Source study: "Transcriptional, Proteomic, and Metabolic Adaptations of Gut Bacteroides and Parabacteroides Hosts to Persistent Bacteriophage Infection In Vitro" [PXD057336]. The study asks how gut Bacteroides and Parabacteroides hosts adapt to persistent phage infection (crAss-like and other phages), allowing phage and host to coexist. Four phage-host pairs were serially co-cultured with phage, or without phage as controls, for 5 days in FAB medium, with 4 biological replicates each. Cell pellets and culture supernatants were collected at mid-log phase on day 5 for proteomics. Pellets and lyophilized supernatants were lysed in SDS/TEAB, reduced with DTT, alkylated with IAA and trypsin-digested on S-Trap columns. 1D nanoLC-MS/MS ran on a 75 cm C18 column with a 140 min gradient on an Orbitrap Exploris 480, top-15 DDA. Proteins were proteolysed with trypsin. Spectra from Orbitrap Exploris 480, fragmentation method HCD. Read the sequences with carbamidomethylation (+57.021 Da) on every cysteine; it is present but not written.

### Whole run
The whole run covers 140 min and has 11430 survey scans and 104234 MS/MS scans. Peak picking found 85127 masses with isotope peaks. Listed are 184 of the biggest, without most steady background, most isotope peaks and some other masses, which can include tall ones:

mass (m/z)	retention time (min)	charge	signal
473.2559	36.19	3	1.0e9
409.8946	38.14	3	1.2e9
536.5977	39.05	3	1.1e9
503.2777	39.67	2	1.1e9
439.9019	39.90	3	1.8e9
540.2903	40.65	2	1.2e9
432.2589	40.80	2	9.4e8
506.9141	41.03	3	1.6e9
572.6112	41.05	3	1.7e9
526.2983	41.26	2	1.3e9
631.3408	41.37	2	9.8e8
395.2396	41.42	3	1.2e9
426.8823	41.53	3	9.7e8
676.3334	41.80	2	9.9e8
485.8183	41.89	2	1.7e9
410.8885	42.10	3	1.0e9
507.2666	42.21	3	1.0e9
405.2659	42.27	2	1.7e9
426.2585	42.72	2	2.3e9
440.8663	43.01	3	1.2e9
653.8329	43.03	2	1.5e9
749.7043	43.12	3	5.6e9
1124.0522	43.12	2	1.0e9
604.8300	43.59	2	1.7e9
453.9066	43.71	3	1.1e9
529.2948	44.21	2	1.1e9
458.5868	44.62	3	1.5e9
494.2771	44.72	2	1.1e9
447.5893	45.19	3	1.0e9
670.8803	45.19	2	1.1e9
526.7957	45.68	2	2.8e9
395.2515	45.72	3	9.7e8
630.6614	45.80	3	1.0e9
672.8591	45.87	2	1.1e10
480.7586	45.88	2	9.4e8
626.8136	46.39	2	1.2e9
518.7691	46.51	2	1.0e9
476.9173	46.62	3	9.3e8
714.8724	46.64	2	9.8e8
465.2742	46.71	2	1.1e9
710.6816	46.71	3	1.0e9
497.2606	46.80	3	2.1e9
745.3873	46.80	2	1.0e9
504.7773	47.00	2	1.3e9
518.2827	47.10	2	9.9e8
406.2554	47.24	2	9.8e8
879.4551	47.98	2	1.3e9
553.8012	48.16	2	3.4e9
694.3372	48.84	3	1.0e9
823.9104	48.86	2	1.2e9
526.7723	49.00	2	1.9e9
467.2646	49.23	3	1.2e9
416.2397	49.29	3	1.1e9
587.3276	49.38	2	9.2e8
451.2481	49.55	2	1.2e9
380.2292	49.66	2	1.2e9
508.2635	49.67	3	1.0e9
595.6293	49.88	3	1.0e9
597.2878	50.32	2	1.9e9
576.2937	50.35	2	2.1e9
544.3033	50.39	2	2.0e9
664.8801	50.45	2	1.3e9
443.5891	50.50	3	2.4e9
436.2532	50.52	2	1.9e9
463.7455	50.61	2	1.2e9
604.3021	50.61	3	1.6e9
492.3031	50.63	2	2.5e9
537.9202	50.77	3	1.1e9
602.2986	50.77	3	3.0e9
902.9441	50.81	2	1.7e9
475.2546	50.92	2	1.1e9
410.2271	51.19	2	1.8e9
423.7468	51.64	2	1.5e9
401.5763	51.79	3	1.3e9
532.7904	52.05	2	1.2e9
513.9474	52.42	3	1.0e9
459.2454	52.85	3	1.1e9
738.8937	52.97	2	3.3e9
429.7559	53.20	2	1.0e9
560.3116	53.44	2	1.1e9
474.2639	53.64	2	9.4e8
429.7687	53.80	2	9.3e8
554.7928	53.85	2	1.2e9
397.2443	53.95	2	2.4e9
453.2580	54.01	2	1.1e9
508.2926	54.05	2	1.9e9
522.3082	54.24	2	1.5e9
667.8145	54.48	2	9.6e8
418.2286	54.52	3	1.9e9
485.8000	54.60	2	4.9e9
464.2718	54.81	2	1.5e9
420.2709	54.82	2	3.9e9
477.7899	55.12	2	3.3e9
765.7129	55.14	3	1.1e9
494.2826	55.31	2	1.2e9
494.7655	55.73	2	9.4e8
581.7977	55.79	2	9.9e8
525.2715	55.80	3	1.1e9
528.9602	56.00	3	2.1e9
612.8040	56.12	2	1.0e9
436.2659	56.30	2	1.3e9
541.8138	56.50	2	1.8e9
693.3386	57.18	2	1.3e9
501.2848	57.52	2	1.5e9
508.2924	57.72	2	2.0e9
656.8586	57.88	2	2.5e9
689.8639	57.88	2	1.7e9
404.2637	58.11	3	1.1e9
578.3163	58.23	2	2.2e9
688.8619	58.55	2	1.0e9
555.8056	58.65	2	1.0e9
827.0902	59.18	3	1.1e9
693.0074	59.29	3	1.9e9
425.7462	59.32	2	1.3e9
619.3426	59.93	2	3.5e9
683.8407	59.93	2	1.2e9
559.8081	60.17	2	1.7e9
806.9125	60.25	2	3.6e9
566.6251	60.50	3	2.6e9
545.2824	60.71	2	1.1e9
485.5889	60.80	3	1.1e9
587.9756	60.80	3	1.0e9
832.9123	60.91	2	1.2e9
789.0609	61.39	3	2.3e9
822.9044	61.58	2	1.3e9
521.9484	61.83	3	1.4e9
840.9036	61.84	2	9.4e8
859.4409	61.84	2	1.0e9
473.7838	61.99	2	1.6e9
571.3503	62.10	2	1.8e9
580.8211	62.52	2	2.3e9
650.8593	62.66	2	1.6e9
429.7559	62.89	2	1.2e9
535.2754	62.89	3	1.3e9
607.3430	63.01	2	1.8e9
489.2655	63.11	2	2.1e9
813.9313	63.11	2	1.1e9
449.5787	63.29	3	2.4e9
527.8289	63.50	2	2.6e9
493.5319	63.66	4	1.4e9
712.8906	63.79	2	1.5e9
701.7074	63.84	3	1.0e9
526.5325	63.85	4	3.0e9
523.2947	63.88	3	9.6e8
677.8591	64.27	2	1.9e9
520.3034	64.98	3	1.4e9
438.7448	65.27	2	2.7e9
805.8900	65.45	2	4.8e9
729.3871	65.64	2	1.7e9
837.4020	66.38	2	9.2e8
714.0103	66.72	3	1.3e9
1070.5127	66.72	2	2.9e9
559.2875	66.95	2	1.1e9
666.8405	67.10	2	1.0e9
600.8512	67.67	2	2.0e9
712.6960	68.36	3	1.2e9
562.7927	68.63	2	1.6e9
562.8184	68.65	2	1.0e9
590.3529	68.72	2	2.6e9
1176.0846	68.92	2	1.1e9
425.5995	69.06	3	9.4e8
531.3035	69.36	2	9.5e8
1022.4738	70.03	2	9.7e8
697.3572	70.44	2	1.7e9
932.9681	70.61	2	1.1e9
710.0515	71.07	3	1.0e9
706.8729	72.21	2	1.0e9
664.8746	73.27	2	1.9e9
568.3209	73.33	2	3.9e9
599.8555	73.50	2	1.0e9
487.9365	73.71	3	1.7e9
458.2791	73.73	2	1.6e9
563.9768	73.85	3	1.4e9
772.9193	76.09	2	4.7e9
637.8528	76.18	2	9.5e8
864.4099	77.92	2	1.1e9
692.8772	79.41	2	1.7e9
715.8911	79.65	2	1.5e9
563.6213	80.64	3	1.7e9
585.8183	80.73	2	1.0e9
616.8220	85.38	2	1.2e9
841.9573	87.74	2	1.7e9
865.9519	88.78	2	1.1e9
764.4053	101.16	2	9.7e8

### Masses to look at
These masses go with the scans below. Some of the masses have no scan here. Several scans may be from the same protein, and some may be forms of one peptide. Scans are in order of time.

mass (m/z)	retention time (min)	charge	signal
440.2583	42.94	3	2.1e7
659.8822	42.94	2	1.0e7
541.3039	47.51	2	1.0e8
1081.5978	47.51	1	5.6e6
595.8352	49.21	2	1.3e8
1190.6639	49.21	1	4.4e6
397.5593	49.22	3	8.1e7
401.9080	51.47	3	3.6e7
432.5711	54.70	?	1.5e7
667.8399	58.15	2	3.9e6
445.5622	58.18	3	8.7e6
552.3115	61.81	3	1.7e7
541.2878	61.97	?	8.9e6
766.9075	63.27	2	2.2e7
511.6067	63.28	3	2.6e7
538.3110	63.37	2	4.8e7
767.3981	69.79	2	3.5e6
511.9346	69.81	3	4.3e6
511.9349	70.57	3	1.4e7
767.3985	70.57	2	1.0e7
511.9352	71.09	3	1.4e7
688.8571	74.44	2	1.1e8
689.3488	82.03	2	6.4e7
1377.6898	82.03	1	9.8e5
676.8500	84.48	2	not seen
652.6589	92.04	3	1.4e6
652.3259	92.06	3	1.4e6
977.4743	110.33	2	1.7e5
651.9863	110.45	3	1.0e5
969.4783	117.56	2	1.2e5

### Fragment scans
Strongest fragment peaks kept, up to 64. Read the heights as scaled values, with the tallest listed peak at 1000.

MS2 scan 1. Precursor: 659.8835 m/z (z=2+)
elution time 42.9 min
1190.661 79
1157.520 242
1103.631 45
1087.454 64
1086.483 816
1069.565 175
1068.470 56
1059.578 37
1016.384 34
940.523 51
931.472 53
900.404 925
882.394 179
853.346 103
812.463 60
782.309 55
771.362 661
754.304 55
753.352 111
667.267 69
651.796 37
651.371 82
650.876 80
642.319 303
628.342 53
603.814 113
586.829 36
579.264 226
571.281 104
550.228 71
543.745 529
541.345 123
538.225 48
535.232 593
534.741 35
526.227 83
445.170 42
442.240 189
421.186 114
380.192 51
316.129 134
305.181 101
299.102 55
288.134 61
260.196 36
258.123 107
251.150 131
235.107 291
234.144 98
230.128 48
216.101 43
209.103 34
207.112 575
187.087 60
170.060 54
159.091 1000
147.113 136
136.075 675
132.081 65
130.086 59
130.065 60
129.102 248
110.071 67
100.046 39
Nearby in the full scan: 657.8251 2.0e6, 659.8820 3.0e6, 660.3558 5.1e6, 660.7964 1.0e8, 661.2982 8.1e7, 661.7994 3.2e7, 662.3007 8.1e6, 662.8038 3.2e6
Annotation: y1 147.113; y2 260.196; y10 1103.631; y11 1190.661; b9 931.472; b11++ 586.829; y1-H2O 129.102; y1-NH3 130.086; prec-H2O++ 650.876; prec-NH3++ 651.371
Top candidate: KSSGLEITDKIK, 90%
Source protein: Isoleucine--tRNA ligase (ileS, A0A6N2TT18, Bacteroides intestinalis)
Likely interfering peptide: YAWEEAEHASK (2+), giving y2 234.144; b2 235.107; y3 305.181; b3 421.186; y4 442.240; b4 550.228; y5 571.281; y6 642.319; y7 771.362; y8 900.404; y9 1086.483; b9 1087.454; y10 1157.520

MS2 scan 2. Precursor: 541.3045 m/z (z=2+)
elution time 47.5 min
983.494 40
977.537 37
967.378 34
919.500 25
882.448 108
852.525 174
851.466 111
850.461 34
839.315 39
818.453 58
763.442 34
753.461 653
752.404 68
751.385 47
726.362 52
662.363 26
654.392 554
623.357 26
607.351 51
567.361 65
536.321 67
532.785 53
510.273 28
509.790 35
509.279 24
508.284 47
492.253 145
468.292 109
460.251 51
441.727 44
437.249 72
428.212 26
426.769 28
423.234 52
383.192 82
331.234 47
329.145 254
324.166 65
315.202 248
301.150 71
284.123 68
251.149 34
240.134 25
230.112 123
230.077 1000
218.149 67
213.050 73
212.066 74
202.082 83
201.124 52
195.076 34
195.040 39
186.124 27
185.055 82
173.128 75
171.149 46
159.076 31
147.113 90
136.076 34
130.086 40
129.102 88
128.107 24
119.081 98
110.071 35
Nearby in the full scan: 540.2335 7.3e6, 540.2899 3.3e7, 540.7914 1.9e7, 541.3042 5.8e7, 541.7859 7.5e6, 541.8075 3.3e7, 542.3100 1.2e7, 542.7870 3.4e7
Annotation: y1 147.113; y2 218.149; y3 331.234; y4 468.292; y5 567.361; y6 654.392; y7 753.461; y8 852.525; y8++ 426.769; b2 230.077; b3 329.145; b4 428.212; y1-H2O 129.102; y1-NH3 130.086; y2-NH3 201.124; b2-H2O 212.066; b2-NH3 213.050; a2 202.082; a3 301.150; prec-NH3++ 532.785; internal HL 251.149; internal SVH 324.166; internal VSVH 423.234; internal SVHL 437.249; H immonium 110.071
Top candidate: DNVVSVHLAK, 99%
Source protein: Isoleucine--tRNA ligase (ileS, A0A6N2TT18, Bacteroides intestinalis)

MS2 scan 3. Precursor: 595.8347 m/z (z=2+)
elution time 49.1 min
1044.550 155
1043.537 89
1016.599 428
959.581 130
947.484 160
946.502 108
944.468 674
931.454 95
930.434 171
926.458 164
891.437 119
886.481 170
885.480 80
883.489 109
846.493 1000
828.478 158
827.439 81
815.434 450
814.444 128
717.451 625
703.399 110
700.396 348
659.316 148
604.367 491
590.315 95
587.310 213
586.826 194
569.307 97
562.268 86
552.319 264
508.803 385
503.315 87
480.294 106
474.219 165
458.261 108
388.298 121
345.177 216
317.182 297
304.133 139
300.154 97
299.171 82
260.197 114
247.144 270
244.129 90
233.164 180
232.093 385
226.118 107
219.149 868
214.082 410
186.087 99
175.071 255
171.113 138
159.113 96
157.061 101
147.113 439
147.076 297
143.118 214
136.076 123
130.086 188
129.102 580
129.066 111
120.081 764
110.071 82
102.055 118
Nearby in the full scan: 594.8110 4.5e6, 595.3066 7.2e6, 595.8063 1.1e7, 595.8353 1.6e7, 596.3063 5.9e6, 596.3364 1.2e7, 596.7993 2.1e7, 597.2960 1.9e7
Annotation: y1 147.113; y2 260.197; y4 503.315; y5 604.367; y6 717.451; y7 846.493; y8 959.581; y8++ 480.294; y9 1016.599; y9++ 508.803; y10++ 552.319; b2 175.071; b3 232.093; b4 345.177; b5 474.219; b10 1044.550; y1-H2O 129.102; y1-NH3 130.086; y7-H2O 828.478; b2-H2O 157.061; b3-H2O 214.082; a2 147.076; a4 317.182; prec-H2O++ 586.826; internal GL-CO 143.118; internal GL 171.113; internal DK 244.129; internal GLE 300.154; internal ITDK 458.261; E immonium 102.055
Top candidate: SSGLEITDKIK, 99%
Source protein: Isoleucine--tRNA ligase (ileS, A0A6N2TT18, Bacteroides intestinalis)

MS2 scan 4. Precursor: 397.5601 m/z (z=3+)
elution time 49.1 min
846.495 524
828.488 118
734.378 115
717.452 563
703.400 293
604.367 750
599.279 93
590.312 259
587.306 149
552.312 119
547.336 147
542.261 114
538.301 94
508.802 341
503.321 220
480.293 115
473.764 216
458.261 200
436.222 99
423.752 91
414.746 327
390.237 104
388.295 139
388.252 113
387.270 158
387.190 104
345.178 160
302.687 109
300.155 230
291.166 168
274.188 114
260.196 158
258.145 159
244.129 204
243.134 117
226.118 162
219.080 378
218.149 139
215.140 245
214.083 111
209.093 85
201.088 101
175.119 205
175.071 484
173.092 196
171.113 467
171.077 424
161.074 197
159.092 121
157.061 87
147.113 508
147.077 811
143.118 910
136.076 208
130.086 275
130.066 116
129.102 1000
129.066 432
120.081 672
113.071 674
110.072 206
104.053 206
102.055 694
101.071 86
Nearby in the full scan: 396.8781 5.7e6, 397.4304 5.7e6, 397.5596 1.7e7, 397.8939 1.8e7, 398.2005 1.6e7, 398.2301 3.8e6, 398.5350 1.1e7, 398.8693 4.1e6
Same neutral mass as scan 3, at another charge and at about the same time. Shared peaks include that scan's y2, y4, y5, y6, y7, y8++, y9++ and y10++.
Annotation: y1 147.113; y2 260.196; y3 388.295; y4 503.321; y5 604.367; y5++ 302.687; y6 717.452; y7 846.495; y7++ 423.752; y8++ 480.293; y9++ 508.802; y10++ 552.312; b2 175.071; b4 345.178; b6 587.306; y1-H2O 129.102; y1-NH3 130.086; y7-H2O 828.488; y7-H2O++ 414.746; b2-H2O 157.061; b3-H2O 214.083; a2 147.077; internal SGL 258.145; internal GLE 300.155; internal SGLE 387.190; internal ITDK 458.261; E immonium 102.055
Top candidate: SSGLEITDKIK, 99%
Source protein: Isoleucine--tRNA ligase (ileS, A0A6N2TT18, Bacteroides intestinalis)

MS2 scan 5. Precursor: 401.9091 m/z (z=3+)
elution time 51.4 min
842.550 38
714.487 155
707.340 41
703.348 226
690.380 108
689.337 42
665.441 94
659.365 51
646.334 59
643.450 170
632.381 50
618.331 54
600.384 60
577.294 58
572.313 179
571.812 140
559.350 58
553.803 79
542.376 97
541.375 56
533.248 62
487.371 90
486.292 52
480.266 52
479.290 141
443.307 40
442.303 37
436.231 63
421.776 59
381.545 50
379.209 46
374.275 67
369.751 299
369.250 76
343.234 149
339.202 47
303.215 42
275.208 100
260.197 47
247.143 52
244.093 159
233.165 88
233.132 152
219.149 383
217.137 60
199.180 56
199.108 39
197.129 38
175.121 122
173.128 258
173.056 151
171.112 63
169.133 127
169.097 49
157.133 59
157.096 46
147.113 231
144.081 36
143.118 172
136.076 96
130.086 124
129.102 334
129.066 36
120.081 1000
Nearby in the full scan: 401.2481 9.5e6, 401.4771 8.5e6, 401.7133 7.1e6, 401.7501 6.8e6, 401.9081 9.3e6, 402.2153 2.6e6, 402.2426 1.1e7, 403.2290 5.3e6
Annotation: y1 147.113; y2 275.208; y3 374.275; y6 643.450; y7 714.487; y9 842.550; y9++ 421.776; y10++ 479.290; b2 247.143; y1-H2O 129.102; y1-NH3 130.086; a2 219.149; internal DGA 244.093; internal GVLV 369.250; F immonium 120.081
Top candidate: FVDGAAGVLVKK, 99%
Source protein: Isoleucine--tRNA ligase (ileS, A0A6N2TT18, Bacteroides intestinalis)

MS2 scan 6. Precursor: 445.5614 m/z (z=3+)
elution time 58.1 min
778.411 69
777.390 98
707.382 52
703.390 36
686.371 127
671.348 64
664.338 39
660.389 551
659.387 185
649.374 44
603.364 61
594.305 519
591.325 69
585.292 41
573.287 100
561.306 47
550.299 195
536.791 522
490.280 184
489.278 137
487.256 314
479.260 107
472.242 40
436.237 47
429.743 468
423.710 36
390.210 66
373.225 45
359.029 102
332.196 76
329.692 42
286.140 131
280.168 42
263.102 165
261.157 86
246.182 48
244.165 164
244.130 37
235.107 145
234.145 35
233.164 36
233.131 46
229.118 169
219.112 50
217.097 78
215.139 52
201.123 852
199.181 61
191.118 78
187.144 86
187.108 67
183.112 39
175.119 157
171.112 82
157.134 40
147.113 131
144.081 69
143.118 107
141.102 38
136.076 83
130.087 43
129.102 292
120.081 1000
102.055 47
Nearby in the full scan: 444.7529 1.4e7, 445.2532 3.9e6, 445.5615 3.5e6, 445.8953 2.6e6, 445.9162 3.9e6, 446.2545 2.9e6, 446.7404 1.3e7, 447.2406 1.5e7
Annotation: y1 175.119; y4++ 280.168; y7++ 429.743; y8++ 487.256; y9++ 536.791; y10++ 594.305; b2 263.102; y5-NH3 671.348; a2 235.107; internal DGI 286.140; E immonium 102.055; F immonium 120.081
Top candidate: FDVDGIEEVRR, 99%
Source protein: Isoleucine--tRNA ligase (ileS, A0A6N2TT18, Bacteroides intestinalis)
Likely interfering peptide: LTKDDIVAFANK (3+), giving y1 147.113; b2 215.139; y2 261.157; y4 479.260; y5 550.299; b5 573.287; b6 686.371

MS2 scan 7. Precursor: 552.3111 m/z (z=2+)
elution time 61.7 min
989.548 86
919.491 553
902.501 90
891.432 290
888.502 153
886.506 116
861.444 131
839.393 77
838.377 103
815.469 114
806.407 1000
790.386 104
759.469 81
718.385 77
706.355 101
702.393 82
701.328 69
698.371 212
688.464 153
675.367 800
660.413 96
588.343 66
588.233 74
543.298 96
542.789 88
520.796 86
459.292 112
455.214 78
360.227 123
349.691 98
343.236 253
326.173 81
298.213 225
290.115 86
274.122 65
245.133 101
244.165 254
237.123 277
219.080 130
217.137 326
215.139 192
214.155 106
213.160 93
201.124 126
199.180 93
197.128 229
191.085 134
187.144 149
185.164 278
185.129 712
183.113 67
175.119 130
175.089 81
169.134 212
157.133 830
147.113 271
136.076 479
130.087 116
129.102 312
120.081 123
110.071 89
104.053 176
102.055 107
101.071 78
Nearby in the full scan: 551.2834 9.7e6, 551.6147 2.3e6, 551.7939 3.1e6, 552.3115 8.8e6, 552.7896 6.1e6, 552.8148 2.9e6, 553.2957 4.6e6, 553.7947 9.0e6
Annotation: y1 147.113; y3 360.227; y4 459.292; y6 675.367; y7 806.407; y8 919.491; b2 185.129; b3 298.213; y1-H2O 129.102; y1-NH3 130.087; a2 157.133; internal IM-CO 217.137; internal IM 245.133; E immonium 102.055; M immonium 104.053
Top candidate: ALIMSEVNVK, 99%
Source protein: Isoleucine--tRNA ligase (ileS, A0A6N2TT18, Bacteroides intestinalis)
Likely interfering peptide: M(ox)AALMEVPVK (2+), giving b2 219.080; b3 290.115; y3 343.236; y7 815.469; y8 886.506

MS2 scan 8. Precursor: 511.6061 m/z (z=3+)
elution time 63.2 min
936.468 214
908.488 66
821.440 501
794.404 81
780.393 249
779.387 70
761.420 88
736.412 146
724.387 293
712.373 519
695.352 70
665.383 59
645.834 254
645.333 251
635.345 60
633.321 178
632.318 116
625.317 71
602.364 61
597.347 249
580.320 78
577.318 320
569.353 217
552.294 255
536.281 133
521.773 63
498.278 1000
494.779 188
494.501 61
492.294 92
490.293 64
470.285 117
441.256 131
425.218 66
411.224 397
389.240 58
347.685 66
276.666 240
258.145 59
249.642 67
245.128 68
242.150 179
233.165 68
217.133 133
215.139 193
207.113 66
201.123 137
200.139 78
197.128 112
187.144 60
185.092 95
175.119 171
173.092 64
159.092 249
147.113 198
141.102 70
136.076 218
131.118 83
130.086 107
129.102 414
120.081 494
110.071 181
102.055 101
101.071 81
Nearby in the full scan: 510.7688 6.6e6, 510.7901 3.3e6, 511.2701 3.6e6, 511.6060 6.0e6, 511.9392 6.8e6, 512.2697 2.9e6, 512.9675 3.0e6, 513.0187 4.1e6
Annotation: y1 147.113; y3 389.240; y5 577.318; y6 724.387; y7 821.440; y7++ 411.224; y8 936.468; y12++ 632.318; b4 441.256; b5 498.278; b5++ 249.642; b6 597.347; b7 712.373; y1-H2O 129.102; y1-NH3 130.086; y2-H2O 258.145; b6-NH3 580.320; b7-NH3 695.352; b7-H2O++ 347.685; a5 470.285; a6 569.353; internal TI-CO 187.144; internal TI-H2O 197.128; internal TI 215.139; internal PF-CO 217.133; internal PF 245.128; E immonium 102.055; F immonium 120.081
Top candidate: RLGNGVDPFSTIEK, 99%
Source protein: Isoleucine--tRNA ligase (ileS, A0A6N2TT18, Bacteroides intestinalis)

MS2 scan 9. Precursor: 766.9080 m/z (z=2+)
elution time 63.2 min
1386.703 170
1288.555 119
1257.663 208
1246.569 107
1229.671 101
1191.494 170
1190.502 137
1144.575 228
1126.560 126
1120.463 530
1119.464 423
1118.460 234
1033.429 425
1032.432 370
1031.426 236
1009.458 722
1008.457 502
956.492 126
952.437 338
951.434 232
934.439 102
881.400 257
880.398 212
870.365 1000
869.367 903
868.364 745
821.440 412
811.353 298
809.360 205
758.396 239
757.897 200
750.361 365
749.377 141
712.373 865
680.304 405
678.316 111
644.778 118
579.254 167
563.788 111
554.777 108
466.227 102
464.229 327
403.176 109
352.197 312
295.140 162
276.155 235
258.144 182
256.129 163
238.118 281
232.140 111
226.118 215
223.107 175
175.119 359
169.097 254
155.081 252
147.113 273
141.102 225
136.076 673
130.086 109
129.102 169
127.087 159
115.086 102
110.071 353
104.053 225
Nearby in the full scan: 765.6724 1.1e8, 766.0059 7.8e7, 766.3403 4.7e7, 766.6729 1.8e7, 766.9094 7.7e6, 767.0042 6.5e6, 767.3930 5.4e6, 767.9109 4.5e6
Same neutral mass as scan 8, in a different charge state and at about the same time. The peaks in common include that scan's b7, y1 and y7.
Annotation: y1 147.113; y2 276.155; y7 821.440; b7 712.373; b9 956.492; b11 1144.575; b12 1257.663; b13 1386.703; y1-H2O 129.102; y1-NH3 130.086; y2-H2O 258.144; b11-H2O 1126.560; b11-H2O++ 563.788; a12 1229.671; prec-H2O++ 757.897; prec-NH3++ 758.396
Top candidate: RLGNGVDPFSTIEK, 90%
Source protein: Isoleucine--tRNA ligase (ileS, A0A6N2TT18, Bacteroides intestinalis)
Likely interfering peptide: TLHPDNMAAGPASYGMTDTMGR (3+), giving y1 175.119; y2 232.140; b3 352.197; y4 464.229; y5 579.254; b6 678.316; y6 680.304; b7 809.360; y8 868.364; b8 880.398; b9 951.434; b10 1008.457; y9 1031.426; y10 1118.460

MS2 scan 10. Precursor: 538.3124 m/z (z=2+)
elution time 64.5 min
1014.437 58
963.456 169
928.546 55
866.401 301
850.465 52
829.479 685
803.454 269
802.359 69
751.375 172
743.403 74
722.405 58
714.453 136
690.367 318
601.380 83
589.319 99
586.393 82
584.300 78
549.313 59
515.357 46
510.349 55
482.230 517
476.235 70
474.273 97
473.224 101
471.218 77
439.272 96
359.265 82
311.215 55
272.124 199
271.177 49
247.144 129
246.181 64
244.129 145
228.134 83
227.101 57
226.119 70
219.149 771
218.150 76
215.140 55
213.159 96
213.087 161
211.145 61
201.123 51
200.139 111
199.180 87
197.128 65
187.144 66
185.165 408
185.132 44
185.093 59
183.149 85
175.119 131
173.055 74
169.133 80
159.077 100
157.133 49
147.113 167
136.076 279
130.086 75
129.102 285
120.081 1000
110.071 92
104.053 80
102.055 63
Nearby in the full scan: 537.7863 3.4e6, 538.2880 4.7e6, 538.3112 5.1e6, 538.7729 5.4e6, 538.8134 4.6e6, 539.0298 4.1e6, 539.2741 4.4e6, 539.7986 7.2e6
Relative to scan 5, the neutral mass is about 128.10 Da lighter. Recurring here: scan 5's b2 and y1. Shifted by that mass: scan 5's y3 to 246.181 (y2 here), y6 to 515.357 (y5 here), y7 to 586.393 (y6 here), y9 to 714.453 (y8 here).
Annotation: y1 147.113; y2 246.181; y3 359.265; y5 515.357; y6 586.393; y8 714.453; y9 829.479; y10 928.546; b2 247.144; y1-H2O 129.102; y1-NH3 130.086; a2 219.149; internal AGV 228.134; internal VDG 272.124; F immonium 120.081
Top candidate: FVDGAAGVLVK, 99%
Source protein: Isoleucine--tRNA ligase (ileS, A0A6N2TT18, Bacteroides intestinalis)
Likely interfering peptide: LPDSDNLFR (2+), giving y1 175.119; b2 211.145; y4 549.313; y6 751.375; y7 866.401; y8 963.456

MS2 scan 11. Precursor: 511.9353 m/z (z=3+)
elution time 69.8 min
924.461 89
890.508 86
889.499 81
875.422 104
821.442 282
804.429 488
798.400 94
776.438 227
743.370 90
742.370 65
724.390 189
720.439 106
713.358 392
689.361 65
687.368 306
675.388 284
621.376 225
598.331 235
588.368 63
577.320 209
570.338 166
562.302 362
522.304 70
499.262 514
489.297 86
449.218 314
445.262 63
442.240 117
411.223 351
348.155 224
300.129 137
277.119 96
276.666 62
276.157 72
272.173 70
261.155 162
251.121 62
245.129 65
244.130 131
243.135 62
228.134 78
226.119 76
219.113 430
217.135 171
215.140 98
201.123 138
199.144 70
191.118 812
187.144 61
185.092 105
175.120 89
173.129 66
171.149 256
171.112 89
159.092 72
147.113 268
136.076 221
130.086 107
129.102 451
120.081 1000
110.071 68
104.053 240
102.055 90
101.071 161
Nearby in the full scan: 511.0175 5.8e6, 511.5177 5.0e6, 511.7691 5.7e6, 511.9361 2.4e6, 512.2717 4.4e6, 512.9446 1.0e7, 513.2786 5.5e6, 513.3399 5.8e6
Against scan 9, the neutral mass is about 0.98 Da heavier. Shared peaks include scan 9's y1, y2 and y7. Moved by the same mass: scan 9's b7 to 713.358.
Annotation: y1 147.113; y2 276.157; y5 577.320; y6 724.390; y7 821.442; y7++ 411.223; b4 442.240; b5 499.262; b6 598.331; b7 713.358; y1-H2O 129.102; y1-NH3 130.086; a6 570.338; E immonium 102.055; F immonium 120.081
Top candidate: RLGN(deam)GVDPFSTIEK, 95%
Source protein: Isoleucine--tRNA ligase (ileS, A0A6N2TT18, Bacteroides intestinalis)

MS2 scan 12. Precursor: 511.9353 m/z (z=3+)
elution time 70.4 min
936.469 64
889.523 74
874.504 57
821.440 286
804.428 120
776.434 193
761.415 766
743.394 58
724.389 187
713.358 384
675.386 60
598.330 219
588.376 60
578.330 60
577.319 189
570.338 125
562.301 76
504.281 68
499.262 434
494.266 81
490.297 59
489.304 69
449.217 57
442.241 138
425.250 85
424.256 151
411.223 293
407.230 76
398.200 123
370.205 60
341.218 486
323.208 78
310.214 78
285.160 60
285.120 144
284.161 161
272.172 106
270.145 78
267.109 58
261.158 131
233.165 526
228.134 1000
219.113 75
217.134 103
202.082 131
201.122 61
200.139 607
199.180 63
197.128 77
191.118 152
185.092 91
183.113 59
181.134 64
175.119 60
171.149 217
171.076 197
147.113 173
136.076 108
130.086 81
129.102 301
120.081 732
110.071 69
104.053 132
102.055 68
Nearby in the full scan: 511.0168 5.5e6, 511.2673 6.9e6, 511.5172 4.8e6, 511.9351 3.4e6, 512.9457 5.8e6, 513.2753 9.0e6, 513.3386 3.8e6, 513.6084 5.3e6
The same precursor as scan 11. The peaks in common include that scan's b5, b6, b7, y1, y5, y6, y7 and y7++.
Annotation: y1 147.113; y5 577.319; y6 724.389; y7 821.440; y7++ 411.223; y8 936.469; b4 442.241; b5 499.262; b6 598.330; b7 713.358; y1-H2O 129.102; y1-NH3 130.086; a6 570.338; E immonium 102.055; F immonium 120.081
Top candidate: RLGN(deam)GVDPFSTIEK, 95%
Source protein: Isoleucine--tRNA ligase (ileS, A0A6N2TT18, Bacteroides intestinalis)

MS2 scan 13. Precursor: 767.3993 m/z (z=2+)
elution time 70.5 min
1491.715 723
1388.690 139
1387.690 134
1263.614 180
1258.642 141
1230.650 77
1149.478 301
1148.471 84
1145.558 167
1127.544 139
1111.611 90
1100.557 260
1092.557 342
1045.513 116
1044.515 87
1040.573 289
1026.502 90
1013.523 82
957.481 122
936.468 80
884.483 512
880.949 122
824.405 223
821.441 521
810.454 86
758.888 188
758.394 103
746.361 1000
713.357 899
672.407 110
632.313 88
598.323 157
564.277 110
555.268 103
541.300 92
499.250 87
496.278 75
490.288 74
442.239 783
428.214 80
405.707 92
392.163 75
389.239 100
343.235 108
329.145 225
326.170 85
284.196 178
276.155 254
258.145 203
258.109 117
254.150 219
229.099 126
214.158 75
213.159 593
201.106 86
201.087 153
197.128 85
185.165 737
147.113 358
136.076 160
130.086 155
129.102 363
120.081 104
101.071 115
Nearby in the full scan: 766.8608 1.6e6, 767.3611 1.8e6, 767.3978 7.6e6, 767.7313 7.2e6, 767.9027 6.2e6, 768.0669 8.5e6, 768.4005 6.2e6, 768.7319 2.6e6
Same neutral mass as scan 11, at another charge. Recurring here: scan 11's b4, b7, y1, y2 and y7.
Annotation: y1 147.113; y2 276.155; y3 389.239; y4 490.288; y7 821.441; y8 936.468; y10 1092.557; b4 442.239; b7 713.357; b8++ 405.707; b9 957.481; b10 1044.515; b11 1145.558; b12 1258.642; b13 1387.690; y1-H2O 129.102; y1-NH3 130.086; y2-H2O 258.145; b10-H2O 1026.502; b11-H2O 1127.544; b11-H2O++ 564.277; a12 1230.650; prec-H2O++ 758.394; prec-NH3++ 758.888; internal GN(deam)GV 329.145; F immonium 120.081; b13 isotope 1388.690
Top candidate: RLGN(deam)GVDPFSTIEK, 90%
Source protein: Isoleucine--tRNA ligase (ileS, A0A6N2TT18, Bacteroides intestinalis)

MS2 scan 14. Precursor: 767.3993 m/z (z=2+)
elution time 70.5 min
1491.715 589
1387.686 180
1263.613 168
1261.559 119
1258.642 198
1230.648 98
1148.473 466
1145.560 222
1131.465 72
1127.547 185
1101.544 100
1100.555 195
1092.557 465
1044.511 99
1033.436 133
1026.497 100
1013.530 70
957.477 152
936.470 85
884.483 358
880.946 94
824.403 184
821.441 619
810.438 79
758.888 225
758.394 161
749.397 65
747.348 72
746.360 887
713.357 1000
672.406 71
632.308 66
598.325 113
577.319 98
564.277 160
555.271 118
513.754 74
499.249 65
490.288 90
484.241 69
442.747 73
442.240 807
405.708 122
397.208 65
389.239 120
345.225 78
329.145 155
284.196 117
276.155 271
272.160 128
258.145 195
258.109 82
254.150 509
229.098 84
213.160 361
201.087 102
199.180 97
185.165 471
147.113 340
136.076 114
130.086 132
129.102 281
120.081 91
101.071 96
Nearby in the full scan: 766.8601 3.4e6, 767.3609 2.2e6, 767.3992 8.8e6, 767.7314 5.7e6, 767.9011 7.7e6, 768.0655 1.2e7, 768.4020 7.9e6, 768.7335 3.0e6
The same precursor as scan 13 and at about the same time. The peaks in common include that scan's b13, y1, y2, y3, y4, y7, y8 and y10.
Annotation: y1 147.113; y2 276.155; y3 389.239; y4 490.288; y5 577.319; y7 821.441; y8 936.470; y10 1092.557; b4 442.240; b6 598.325; b7 713.357; b8++ 405.708; b9 957.477; b10 1044.511; b11 1145.560; b12 1258.642; b13 1387.686; y1-H2O 129.102; y1-NH3 130.086; y2-H2O 258.145; b10-H2O 1026.497; b10-H2O++ 513.754; b11-H2O 1127.547; b11-H2O++ 564.277; a12 1230.648; prec-H2O++ 758.394; prec-NH3++ 758.888; internal GN(deam)GV 329.145; F immonium 120.081
Top candidate: RLGN(deam)GVDPFSTIEK, 90%
Source protein: Isoleucine--tRNA ligase (ileS, A0A6N2TT18, Bacteroides intestinalis)

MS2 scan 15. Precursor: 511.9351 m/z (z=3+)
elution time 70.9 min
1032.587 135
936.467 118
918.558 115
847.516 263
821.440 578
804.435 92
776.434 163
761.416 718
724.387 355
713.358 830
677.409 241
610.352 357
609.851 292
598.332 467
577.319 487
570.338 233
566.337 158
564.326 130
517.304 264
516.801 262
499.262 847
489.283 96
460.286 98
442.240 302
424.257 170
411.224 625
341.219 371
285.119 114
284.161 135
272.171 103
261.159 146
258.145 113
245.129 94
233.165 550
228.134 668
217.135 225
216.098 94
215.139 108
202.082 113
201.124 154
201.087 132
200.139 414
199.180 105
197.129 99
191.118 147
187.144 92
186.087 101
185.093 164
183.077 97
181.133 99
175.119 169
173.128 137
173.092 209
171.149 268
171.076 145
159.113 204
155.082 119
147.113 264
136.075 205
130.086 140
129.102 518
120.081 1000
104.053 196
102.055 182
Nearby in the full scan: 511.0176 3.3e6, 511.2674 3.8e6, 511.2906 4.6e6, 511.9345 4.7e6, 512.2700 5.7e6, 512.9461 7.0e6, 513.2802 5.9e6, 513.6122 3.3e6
The same neutral mass as scan 13, at another charge and at about the same time. Recurring here: that scan's b4, b7, y1, y7 and y8.
Annotation: y1 147.113; y5 577.319; y6 724.387; y7 821.440; y7++ 411.224; y8 936.467; b4 442.240; b5 499.262; b6 598.332; b7 713.358; y1-H2O 129.102; y1-NH3 130.086; y2-H2O 258.145; a6 570.338; E immonium 102.055; F immonium 120.081
Top candidate: RLGN(deam)GVDPFSTIEK, 90%
Source protein: Isoleucine--tRNA ligase (ileS, A0A6N2TT18, Bacteroides intestinalis)

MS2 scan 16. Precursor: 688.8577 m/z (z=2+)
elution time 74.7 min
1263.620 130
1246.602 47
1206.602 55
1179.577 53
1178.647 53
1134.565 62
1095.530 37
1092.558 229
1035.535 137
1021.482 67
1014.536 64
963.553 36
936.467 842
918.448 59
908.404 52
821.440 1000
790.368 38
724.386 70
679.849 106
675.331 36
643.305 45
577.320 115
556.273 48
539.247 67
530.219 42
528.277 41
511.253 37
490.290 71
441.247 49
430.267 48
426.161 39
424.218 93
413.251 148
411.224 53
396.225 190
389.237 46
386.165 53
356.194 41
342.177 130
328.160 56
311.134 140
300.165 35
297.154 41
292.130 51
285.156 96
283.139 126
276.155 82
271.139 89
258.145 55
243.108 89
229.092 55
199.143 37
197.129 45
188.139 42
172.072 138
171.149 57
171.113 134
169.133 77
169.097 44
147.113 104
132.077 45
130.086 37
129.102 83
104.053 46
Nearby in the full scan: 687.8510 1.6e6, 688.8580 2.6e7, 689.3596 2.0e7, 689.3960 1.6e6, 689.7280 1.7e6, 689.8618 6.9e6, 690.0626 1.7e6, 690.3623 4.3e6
Against scan 8, the neutral mass is about 156.10 Da lighter. The peaks in common include scan 8's y1, y3, y5, y6, y7, y7++ and y8. Moved by the same mass: that scan's b4 to 285.156 (b3 here), b5 to 342.177 (b4 here), b6 to 441.247 (b5 here), b7 to 556.273 (b6 here).
Annotation: y1 147.113; y2 276.155; y3 389.237; y4 490.290; y5 577.320; y6 724.386; y7 821.440; y7++ 411.224; y8 936.467; y9 1035.535; y10 1092.558; y11 1206.602; y12 1263.620; b2 171.113; b3 285.156; b4 342.177; b5 441.247; b6 556.273; y1-H2O 129.102; y1-NH3 130.086; y2-H2O 258.145; y8-H2O 918.448; y12-NH3 1246.602; b5-NH3 424.218; b6-NH3 539.247; a5 413.251; a6 528.277; prec-H2O++ 679.849; internal GN 172.072; internal GNG 229.092; internal NGV 271.139; internal GNGV 328.160; internal NGVD 386.165; internal PFSTIE 675.331
Top candidate: LGNGVDPFSTIEK, 99%
Source protein: Isoleucine--tRNA ligase (ileS, A0A6N2TT18, Bacteroides intestinalis)

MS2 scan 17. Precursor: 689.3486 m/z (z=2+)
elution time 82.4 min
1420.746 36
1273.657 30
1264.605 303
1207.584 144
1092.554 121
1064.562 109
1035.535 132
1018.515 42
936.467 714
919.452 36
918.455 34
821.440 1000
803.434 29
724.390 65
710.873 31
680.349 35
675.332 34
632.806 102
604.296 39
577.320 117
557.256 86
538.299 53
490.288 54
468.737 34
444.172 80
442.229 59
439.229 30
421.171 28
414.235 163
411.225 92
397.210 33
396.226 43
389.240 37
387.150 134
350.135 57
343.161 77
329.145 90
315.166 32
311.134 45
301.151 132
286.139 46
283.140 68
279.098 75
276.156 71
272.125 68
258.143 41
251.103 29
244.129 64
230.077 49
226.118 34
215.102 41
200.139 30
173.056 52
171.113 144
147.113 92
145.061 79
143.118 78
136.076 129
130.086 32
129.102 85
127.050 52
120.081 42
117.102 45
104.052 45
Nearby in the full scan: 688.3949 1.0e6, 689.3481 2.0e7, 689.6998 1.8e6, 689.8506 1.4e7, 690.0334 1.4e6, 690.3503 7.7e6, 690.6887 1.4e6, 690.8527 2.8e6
Compared with scan 16, this peptide measures about 0.98 Da heavier. The peaks in common include that scan's y4, y5, y6, y7, y7++, y8, y9 and y10. Moved by the same mass: that scan's b3 to 286.139, b4 to 343.161, b5 to 442.229, b6 to 557.256, y11 to 1207.584.
Annotation: y1 147.113; y2 276.156; y3 389.240; y4 490.288; y5 577.320; y6 724.390; y7 821.440; y7++ 411.225; y8 936.467; y8++ 468.737; y9 1035.535; y10 1092.554; y11 1207.584; y11++ 604.296; y12 1264.605; y12++ 632.806; b2 171.113; b3 286.139; b4 343.161; b5 442.229; b6 557.256; y1-H2O 129.102; y1-NH3 130.086; y7-H2O 803.434; y8-H2O 918.455; y9-NH3 1018.515; a2 143.118; a3 258.143; a4 315.166; a5 414.235; prec-H2O++ 680.349; internal GN(deam)-CO 145.061; internal GN(deam) 173.056; internal VD 215.102; internal GN(deam)G 230.077; internal N(deam)GV 272.125; internal GN(deam)GV 329.145; internal N(deam)GVD 387.150; internal PFSTIE 675.332; F immonium 120.081; y8-H2O isotope 919.452
Top candidate: LGN(deam)GVDPFSTIEK, 99%
Source protein: Isoleucine--tRNA ligase (ileS, A0A6N2TT18, Bacteroides intestinalis)

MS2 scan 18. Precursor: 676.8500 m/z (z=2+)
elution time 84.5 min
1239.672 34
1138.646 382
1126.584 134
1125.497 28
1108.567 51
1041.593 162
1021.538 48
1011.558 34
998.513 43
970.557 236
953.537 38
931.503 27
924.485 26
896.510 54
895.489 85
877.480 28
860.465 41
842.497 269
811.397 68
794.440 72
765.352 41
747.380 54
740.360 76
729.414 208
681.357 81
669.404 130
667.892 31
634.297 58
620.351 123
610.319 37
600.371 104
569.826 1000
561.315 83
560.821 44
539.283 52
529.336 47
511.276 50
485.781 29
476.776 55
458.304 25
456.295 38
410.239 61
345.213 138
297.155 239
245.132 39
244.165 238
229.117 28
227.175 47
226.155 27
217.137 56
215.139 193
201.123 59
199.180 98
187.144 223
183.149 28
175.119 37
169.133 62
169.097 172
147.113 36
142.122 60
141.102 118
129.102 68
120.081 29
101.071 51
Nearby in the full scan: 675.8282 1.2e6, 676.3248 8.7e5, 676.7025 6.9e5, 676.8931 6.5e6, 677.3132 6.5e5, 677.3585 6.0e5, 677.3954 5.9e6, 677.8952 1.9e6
Annotation: y1 147.113; y6 740.360; y7 811.397; y8 924.485; y9 1021.538; y9++ 511.276; y10 1108.567; b2 245.132; y1-H2O 129.102; a2 217.137; F immonium 120.081
Top candidate: LMSPIAPFYADK, 90%
Source protein: Isoleucine--tRNA ligase (ileS, A0A6N2TT18, Bacteroides intestinalis)
Likely interfering peptide: ITPAQLEAAITPK (2+), giving b2 215.139; y2 244.165; y3 345.213; y5 529.336; y6 600.371; y7 729.414; y8 842.497; b9 895.489; y9 970.557; y10 1041.593; y11 1138.646

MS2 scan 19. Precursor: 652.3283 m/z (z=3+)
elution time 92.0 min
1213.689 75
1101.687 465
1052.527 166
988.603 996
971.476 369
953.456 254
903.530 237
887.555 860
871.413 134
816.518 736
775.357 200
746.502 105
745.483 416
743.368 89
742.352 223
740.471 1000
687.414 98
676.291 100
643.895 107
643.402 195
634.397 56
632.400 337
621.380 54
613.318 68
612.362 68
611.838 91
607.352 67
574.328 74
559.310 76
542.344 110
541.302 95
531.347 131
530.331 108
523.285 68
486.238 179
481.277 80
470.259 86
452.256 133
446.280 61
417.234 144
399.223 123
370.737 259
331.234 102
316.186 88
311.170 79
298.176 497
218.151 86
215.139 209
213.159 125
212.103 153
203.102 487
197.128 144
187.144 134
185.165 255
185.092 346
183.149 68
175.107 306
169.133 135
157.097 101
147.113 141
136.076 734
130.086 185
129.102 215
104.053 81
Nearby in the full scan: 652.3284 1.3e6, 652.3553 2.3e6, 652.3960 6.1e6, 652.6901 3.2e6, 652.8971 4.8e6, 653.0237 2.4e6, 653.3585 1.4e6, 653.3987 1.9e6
Annotation: y5 676.291; y6 775.357; y8 971.476; y8++ 486.238; b7 871.413; M immonium 104.053
Top candidate: QPLQCIMIPVVDEEQR, 90%
Source protein: Isoleucine--tRNA ligase (ileS, A0A6N2TT18, Bacteroides intestinalis)
Likely interfering peptide: TTLTAAITTVLAK (2+), giving y1 147.113; b2 203.102; y2 218.151; b3 316.186; y3 331.234; b4 417.234; y5 531.347; b6 559.310; y6 632.400; y7 745.483; y8 816.518; y9 887.555; y10 988.603; y11 1101.687

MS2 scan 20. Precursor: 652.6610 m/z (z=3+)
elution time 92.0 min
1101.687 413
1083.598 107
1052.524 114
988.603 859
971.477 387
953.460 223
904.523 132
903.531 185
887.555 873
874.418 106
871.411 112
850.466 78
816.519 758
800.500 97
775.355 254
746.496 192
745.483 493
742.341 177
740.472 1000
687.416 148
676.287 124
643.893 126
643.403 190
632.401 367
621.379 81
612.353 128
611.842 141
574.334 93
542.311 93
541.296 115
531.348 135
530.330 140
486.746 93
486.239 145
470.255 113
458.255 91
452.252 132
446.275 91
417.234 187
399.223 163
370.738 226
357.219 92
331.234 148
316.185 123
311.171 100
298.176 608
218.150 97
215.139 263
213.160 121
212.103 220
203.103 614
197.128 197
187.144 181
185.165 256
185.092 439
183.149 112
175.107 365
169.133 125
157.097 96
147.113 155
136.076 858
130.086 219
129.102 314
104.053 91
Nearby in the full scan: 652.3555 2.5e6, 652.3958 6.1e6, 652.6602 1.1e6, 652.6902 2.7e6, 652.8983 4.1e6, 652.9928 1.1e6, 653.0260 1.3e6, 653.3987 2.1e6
Annotation: y5 676.287; y6 775.355; y7 874.418; y8 971.477; y8++ 486.239; b7 871.411; y8-H2O 953.460; M immonium 104.053
Top candidate: QPLQCIMIPVVDEEQR via the M+1 peak, 70%
Source protein: Isoleucine--tRNA ligase (ileS, A0A6N2TT18, Bacteroides intestinalis), if the peptide is right

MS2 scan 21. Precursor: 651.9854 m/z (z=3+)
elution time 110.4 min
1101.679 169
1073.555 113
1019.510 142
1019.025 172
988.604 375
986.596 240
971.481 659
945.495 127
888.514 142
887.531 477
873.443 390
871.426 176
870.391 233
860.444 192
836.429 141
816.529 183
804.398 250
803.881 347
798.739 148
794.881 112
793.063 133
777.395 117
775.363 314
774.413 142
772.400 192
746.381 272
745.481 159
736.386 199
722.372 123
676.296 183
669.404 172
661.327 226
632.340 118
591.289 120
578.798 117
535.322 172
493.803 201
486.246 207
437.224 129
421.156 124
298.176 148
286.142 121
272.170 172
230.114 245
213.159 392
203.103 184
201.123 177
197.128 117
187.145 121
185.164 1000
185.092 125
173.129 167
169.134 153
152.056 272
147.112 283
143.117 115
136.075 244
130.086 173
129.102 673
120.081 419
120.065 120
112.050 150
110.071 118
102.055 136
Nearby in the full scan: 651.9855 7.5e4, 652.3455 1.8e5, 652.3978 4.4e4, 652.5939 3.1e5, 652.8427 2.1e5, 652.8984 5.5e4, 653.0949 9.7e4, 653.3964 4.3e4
Against scan 19, the neutral mass is about 1.03 Da lighter. The peaks in common include that scan's y5, y6, y8 and y8++. Moved by the same mass: scan 19's b7 to 870.391.
Annotation: y5 676.296; y6 775.363; y8 971.481; y8++ 486.246; y14++ 873.443; b7 870.391; E immonium 102.055
Top candidate: (pyro)-QPLQCIM(ox)IPVVDEEQR, 90%
Source protein: Isoleucine--tRNA ligase (ileS, A0A6N2TT18, Bacteroides intestinalis)

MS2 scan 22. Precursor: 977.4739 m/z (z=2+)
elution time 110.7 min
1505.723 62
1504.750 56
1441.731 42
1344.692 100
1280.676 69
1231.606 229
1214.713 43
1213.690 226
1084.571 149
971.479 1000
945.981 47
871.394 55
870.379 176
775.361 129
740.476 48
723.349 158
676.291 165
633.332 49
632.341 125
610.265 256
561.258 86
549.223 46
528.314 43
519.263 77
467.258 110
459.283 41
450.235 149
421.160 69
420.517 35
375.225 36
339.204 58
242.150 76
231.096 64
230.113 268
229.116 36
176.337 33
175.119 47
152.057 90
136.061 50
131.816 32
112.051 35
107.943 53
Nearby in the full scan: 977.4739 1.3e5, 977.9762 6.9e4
Same neutral mass as scan 21, at another charge and at about the same time. Recurring here: that scan's b7, y5, y6 and y8.
Annotation: y1 175.119; y4 561.258; y5 676.291; y6 775.361; y8 971.479; y9 1084.571; y10 1231.606; y11 1344.692; b4 450.235; b5 610.265; b6 723.349; b7 870.379; b13-NH3 1505.723; internal LQ 242.150; internal PLQ 339.204; internal CIM(ox) 421.160
Top candidate: (pyro)-QPLQCIM(ox)IPVVDEEQR, 99%
Source protein: Isoleucine--tRNA ligase (ileS, A0A6N2TT18, Bacteroides intestinalis)

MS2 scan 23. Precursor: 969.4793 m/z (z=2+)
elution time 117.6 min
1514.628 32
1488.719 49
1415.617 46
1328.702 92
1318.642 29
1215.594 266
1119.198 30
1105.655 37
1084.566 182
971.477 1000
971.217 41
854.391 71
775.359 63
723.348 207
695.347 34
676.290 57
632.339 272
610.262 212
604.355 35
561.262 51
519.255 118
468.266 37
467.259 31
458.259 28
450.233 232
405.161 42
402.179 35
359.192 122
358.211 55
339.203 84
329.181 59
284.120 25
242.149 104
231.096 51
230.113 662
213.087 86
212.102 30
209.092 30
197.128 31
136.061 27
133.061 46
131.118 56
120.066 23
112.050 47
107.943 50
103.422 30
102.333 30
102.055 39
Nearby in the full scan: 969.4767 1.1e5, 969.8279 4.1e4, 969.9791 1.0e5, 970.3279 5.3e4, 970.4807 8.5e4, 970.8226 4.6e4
Relative to scan 22, this peptide measures about 15.99 Da lighter. The peaks in common include scan 22's b4, b5, b6, y4, y5, y6, y8 and y9. Moved by the same mass: that scan's b7 to 854.391, y10 to 1215.594, y11 to 1328.702.
Annotation: y4 561.262; y5 676.290; y6 775.359; y8 971.477; y9 1084.566; y10 1215.594; y11 1328.702; y12 1488.719; b2 209.092; b4 450.233; b5 610.262; b6 723.348; b7 854.391; internal PV 197.128; internal LQ 242.149; internal PLQ 339.203; internal LQC 402.179; internal CIM 405.161; E immonium 102.055
Top candidate: (pyro)-QPLQCIMIPVVDEEQR, 99%
Source protein: Isoleucine--tRNA ligase (ileS, A0A6N2TT18, Bacteroides intestinalis)

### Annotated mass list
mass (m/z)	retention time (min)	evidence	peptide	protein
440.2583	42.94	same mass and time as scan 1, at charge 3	KSSGLEITDKIK	ileS
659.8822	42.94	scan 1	KSSGLEITDKIK	ileS
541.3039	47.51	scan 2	DNVVSVHLAK	ileS
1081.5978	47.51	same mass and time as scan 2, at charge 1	DNVVSVHLAK	ileS
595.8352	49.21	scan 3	SSGLEITDKIK	ileS
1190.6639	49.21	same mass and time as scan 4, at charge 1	SSGLEITDKIK	ileS
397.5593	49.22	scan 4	SSGLEITDKIK	ileS
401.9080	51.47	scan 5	FVDGAAGVLVKK	ileS
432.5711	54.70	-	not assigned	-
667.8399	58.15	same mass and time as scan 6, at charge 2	FDVDGIEEVRR	ileS
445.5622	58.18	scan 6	FDVDGIEEVRR	ileS
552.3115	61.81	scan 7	ALIMSEVNVK	ileS
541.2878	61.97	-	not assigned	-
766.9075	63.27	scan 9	RLGNGVDPFSTIEK	ileS
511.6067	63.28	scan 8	RLGNGVDPFSTIEK	ileS
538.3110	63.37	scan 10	FVDGAAGVLVK	ileS
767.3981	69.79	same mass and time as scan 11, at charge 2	RLGN(deam)GVDPFSTIEK	ileS
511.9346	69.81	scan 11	RLGN(deam)GVDPFSTIEK	ileS
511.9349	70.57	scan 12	RLGN(deam)GVDPFSTIEK	ileS
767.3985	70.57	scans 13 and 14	RLGN(deam)GVDPFSTIEK	ileS
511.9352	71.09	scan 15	RLGN(deam)GVDPFSTIEK	ileS
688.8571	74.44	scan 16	LGNGVDPFSTIEK	ileS
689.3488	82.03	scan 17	LGN(deam)GVDPFSTIEK	ileS
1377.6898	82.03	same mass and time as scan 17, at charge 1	LGN(deam)GVDPFSTIEK	ileS
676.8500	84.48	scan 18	LMSPIAPFYADK	ileS
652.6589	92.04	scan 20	QPLQCIMIPVVDEEQR via the M+1 peak (uncertain)	ileS, if the peptide is right
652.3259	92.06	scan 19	QPLQCIMIPVVDEEQR	ileS
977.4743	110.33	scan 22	(pyro)-QPLQCIM(ox)IPVVDEEQR	ileS
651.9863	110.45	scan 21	(pyro)-QPLQCIM(ox)IPVVDEEQR	ileS
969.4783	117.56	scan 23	(pyro)-QPLQCIMIPVVDEEQR	ileS

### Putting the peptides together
- Scans 1, 2, 3, 4, 5, 6, 7, 8, 9, 10, 11, 12, 13, 14, 15, 16, 17, 18, 19, 21, 22 and 23: 11 peptides of Isoleucine--tRNA ligase (ileS, A0A6N2TT18, Bacteroides intestinalis). These scans cover residues 693-706, 728-738, 852-863, 875-884, 924-939, 947-956, 960-971 and 1075-1086 of its 1141 residues. Scan 20 may belong here too.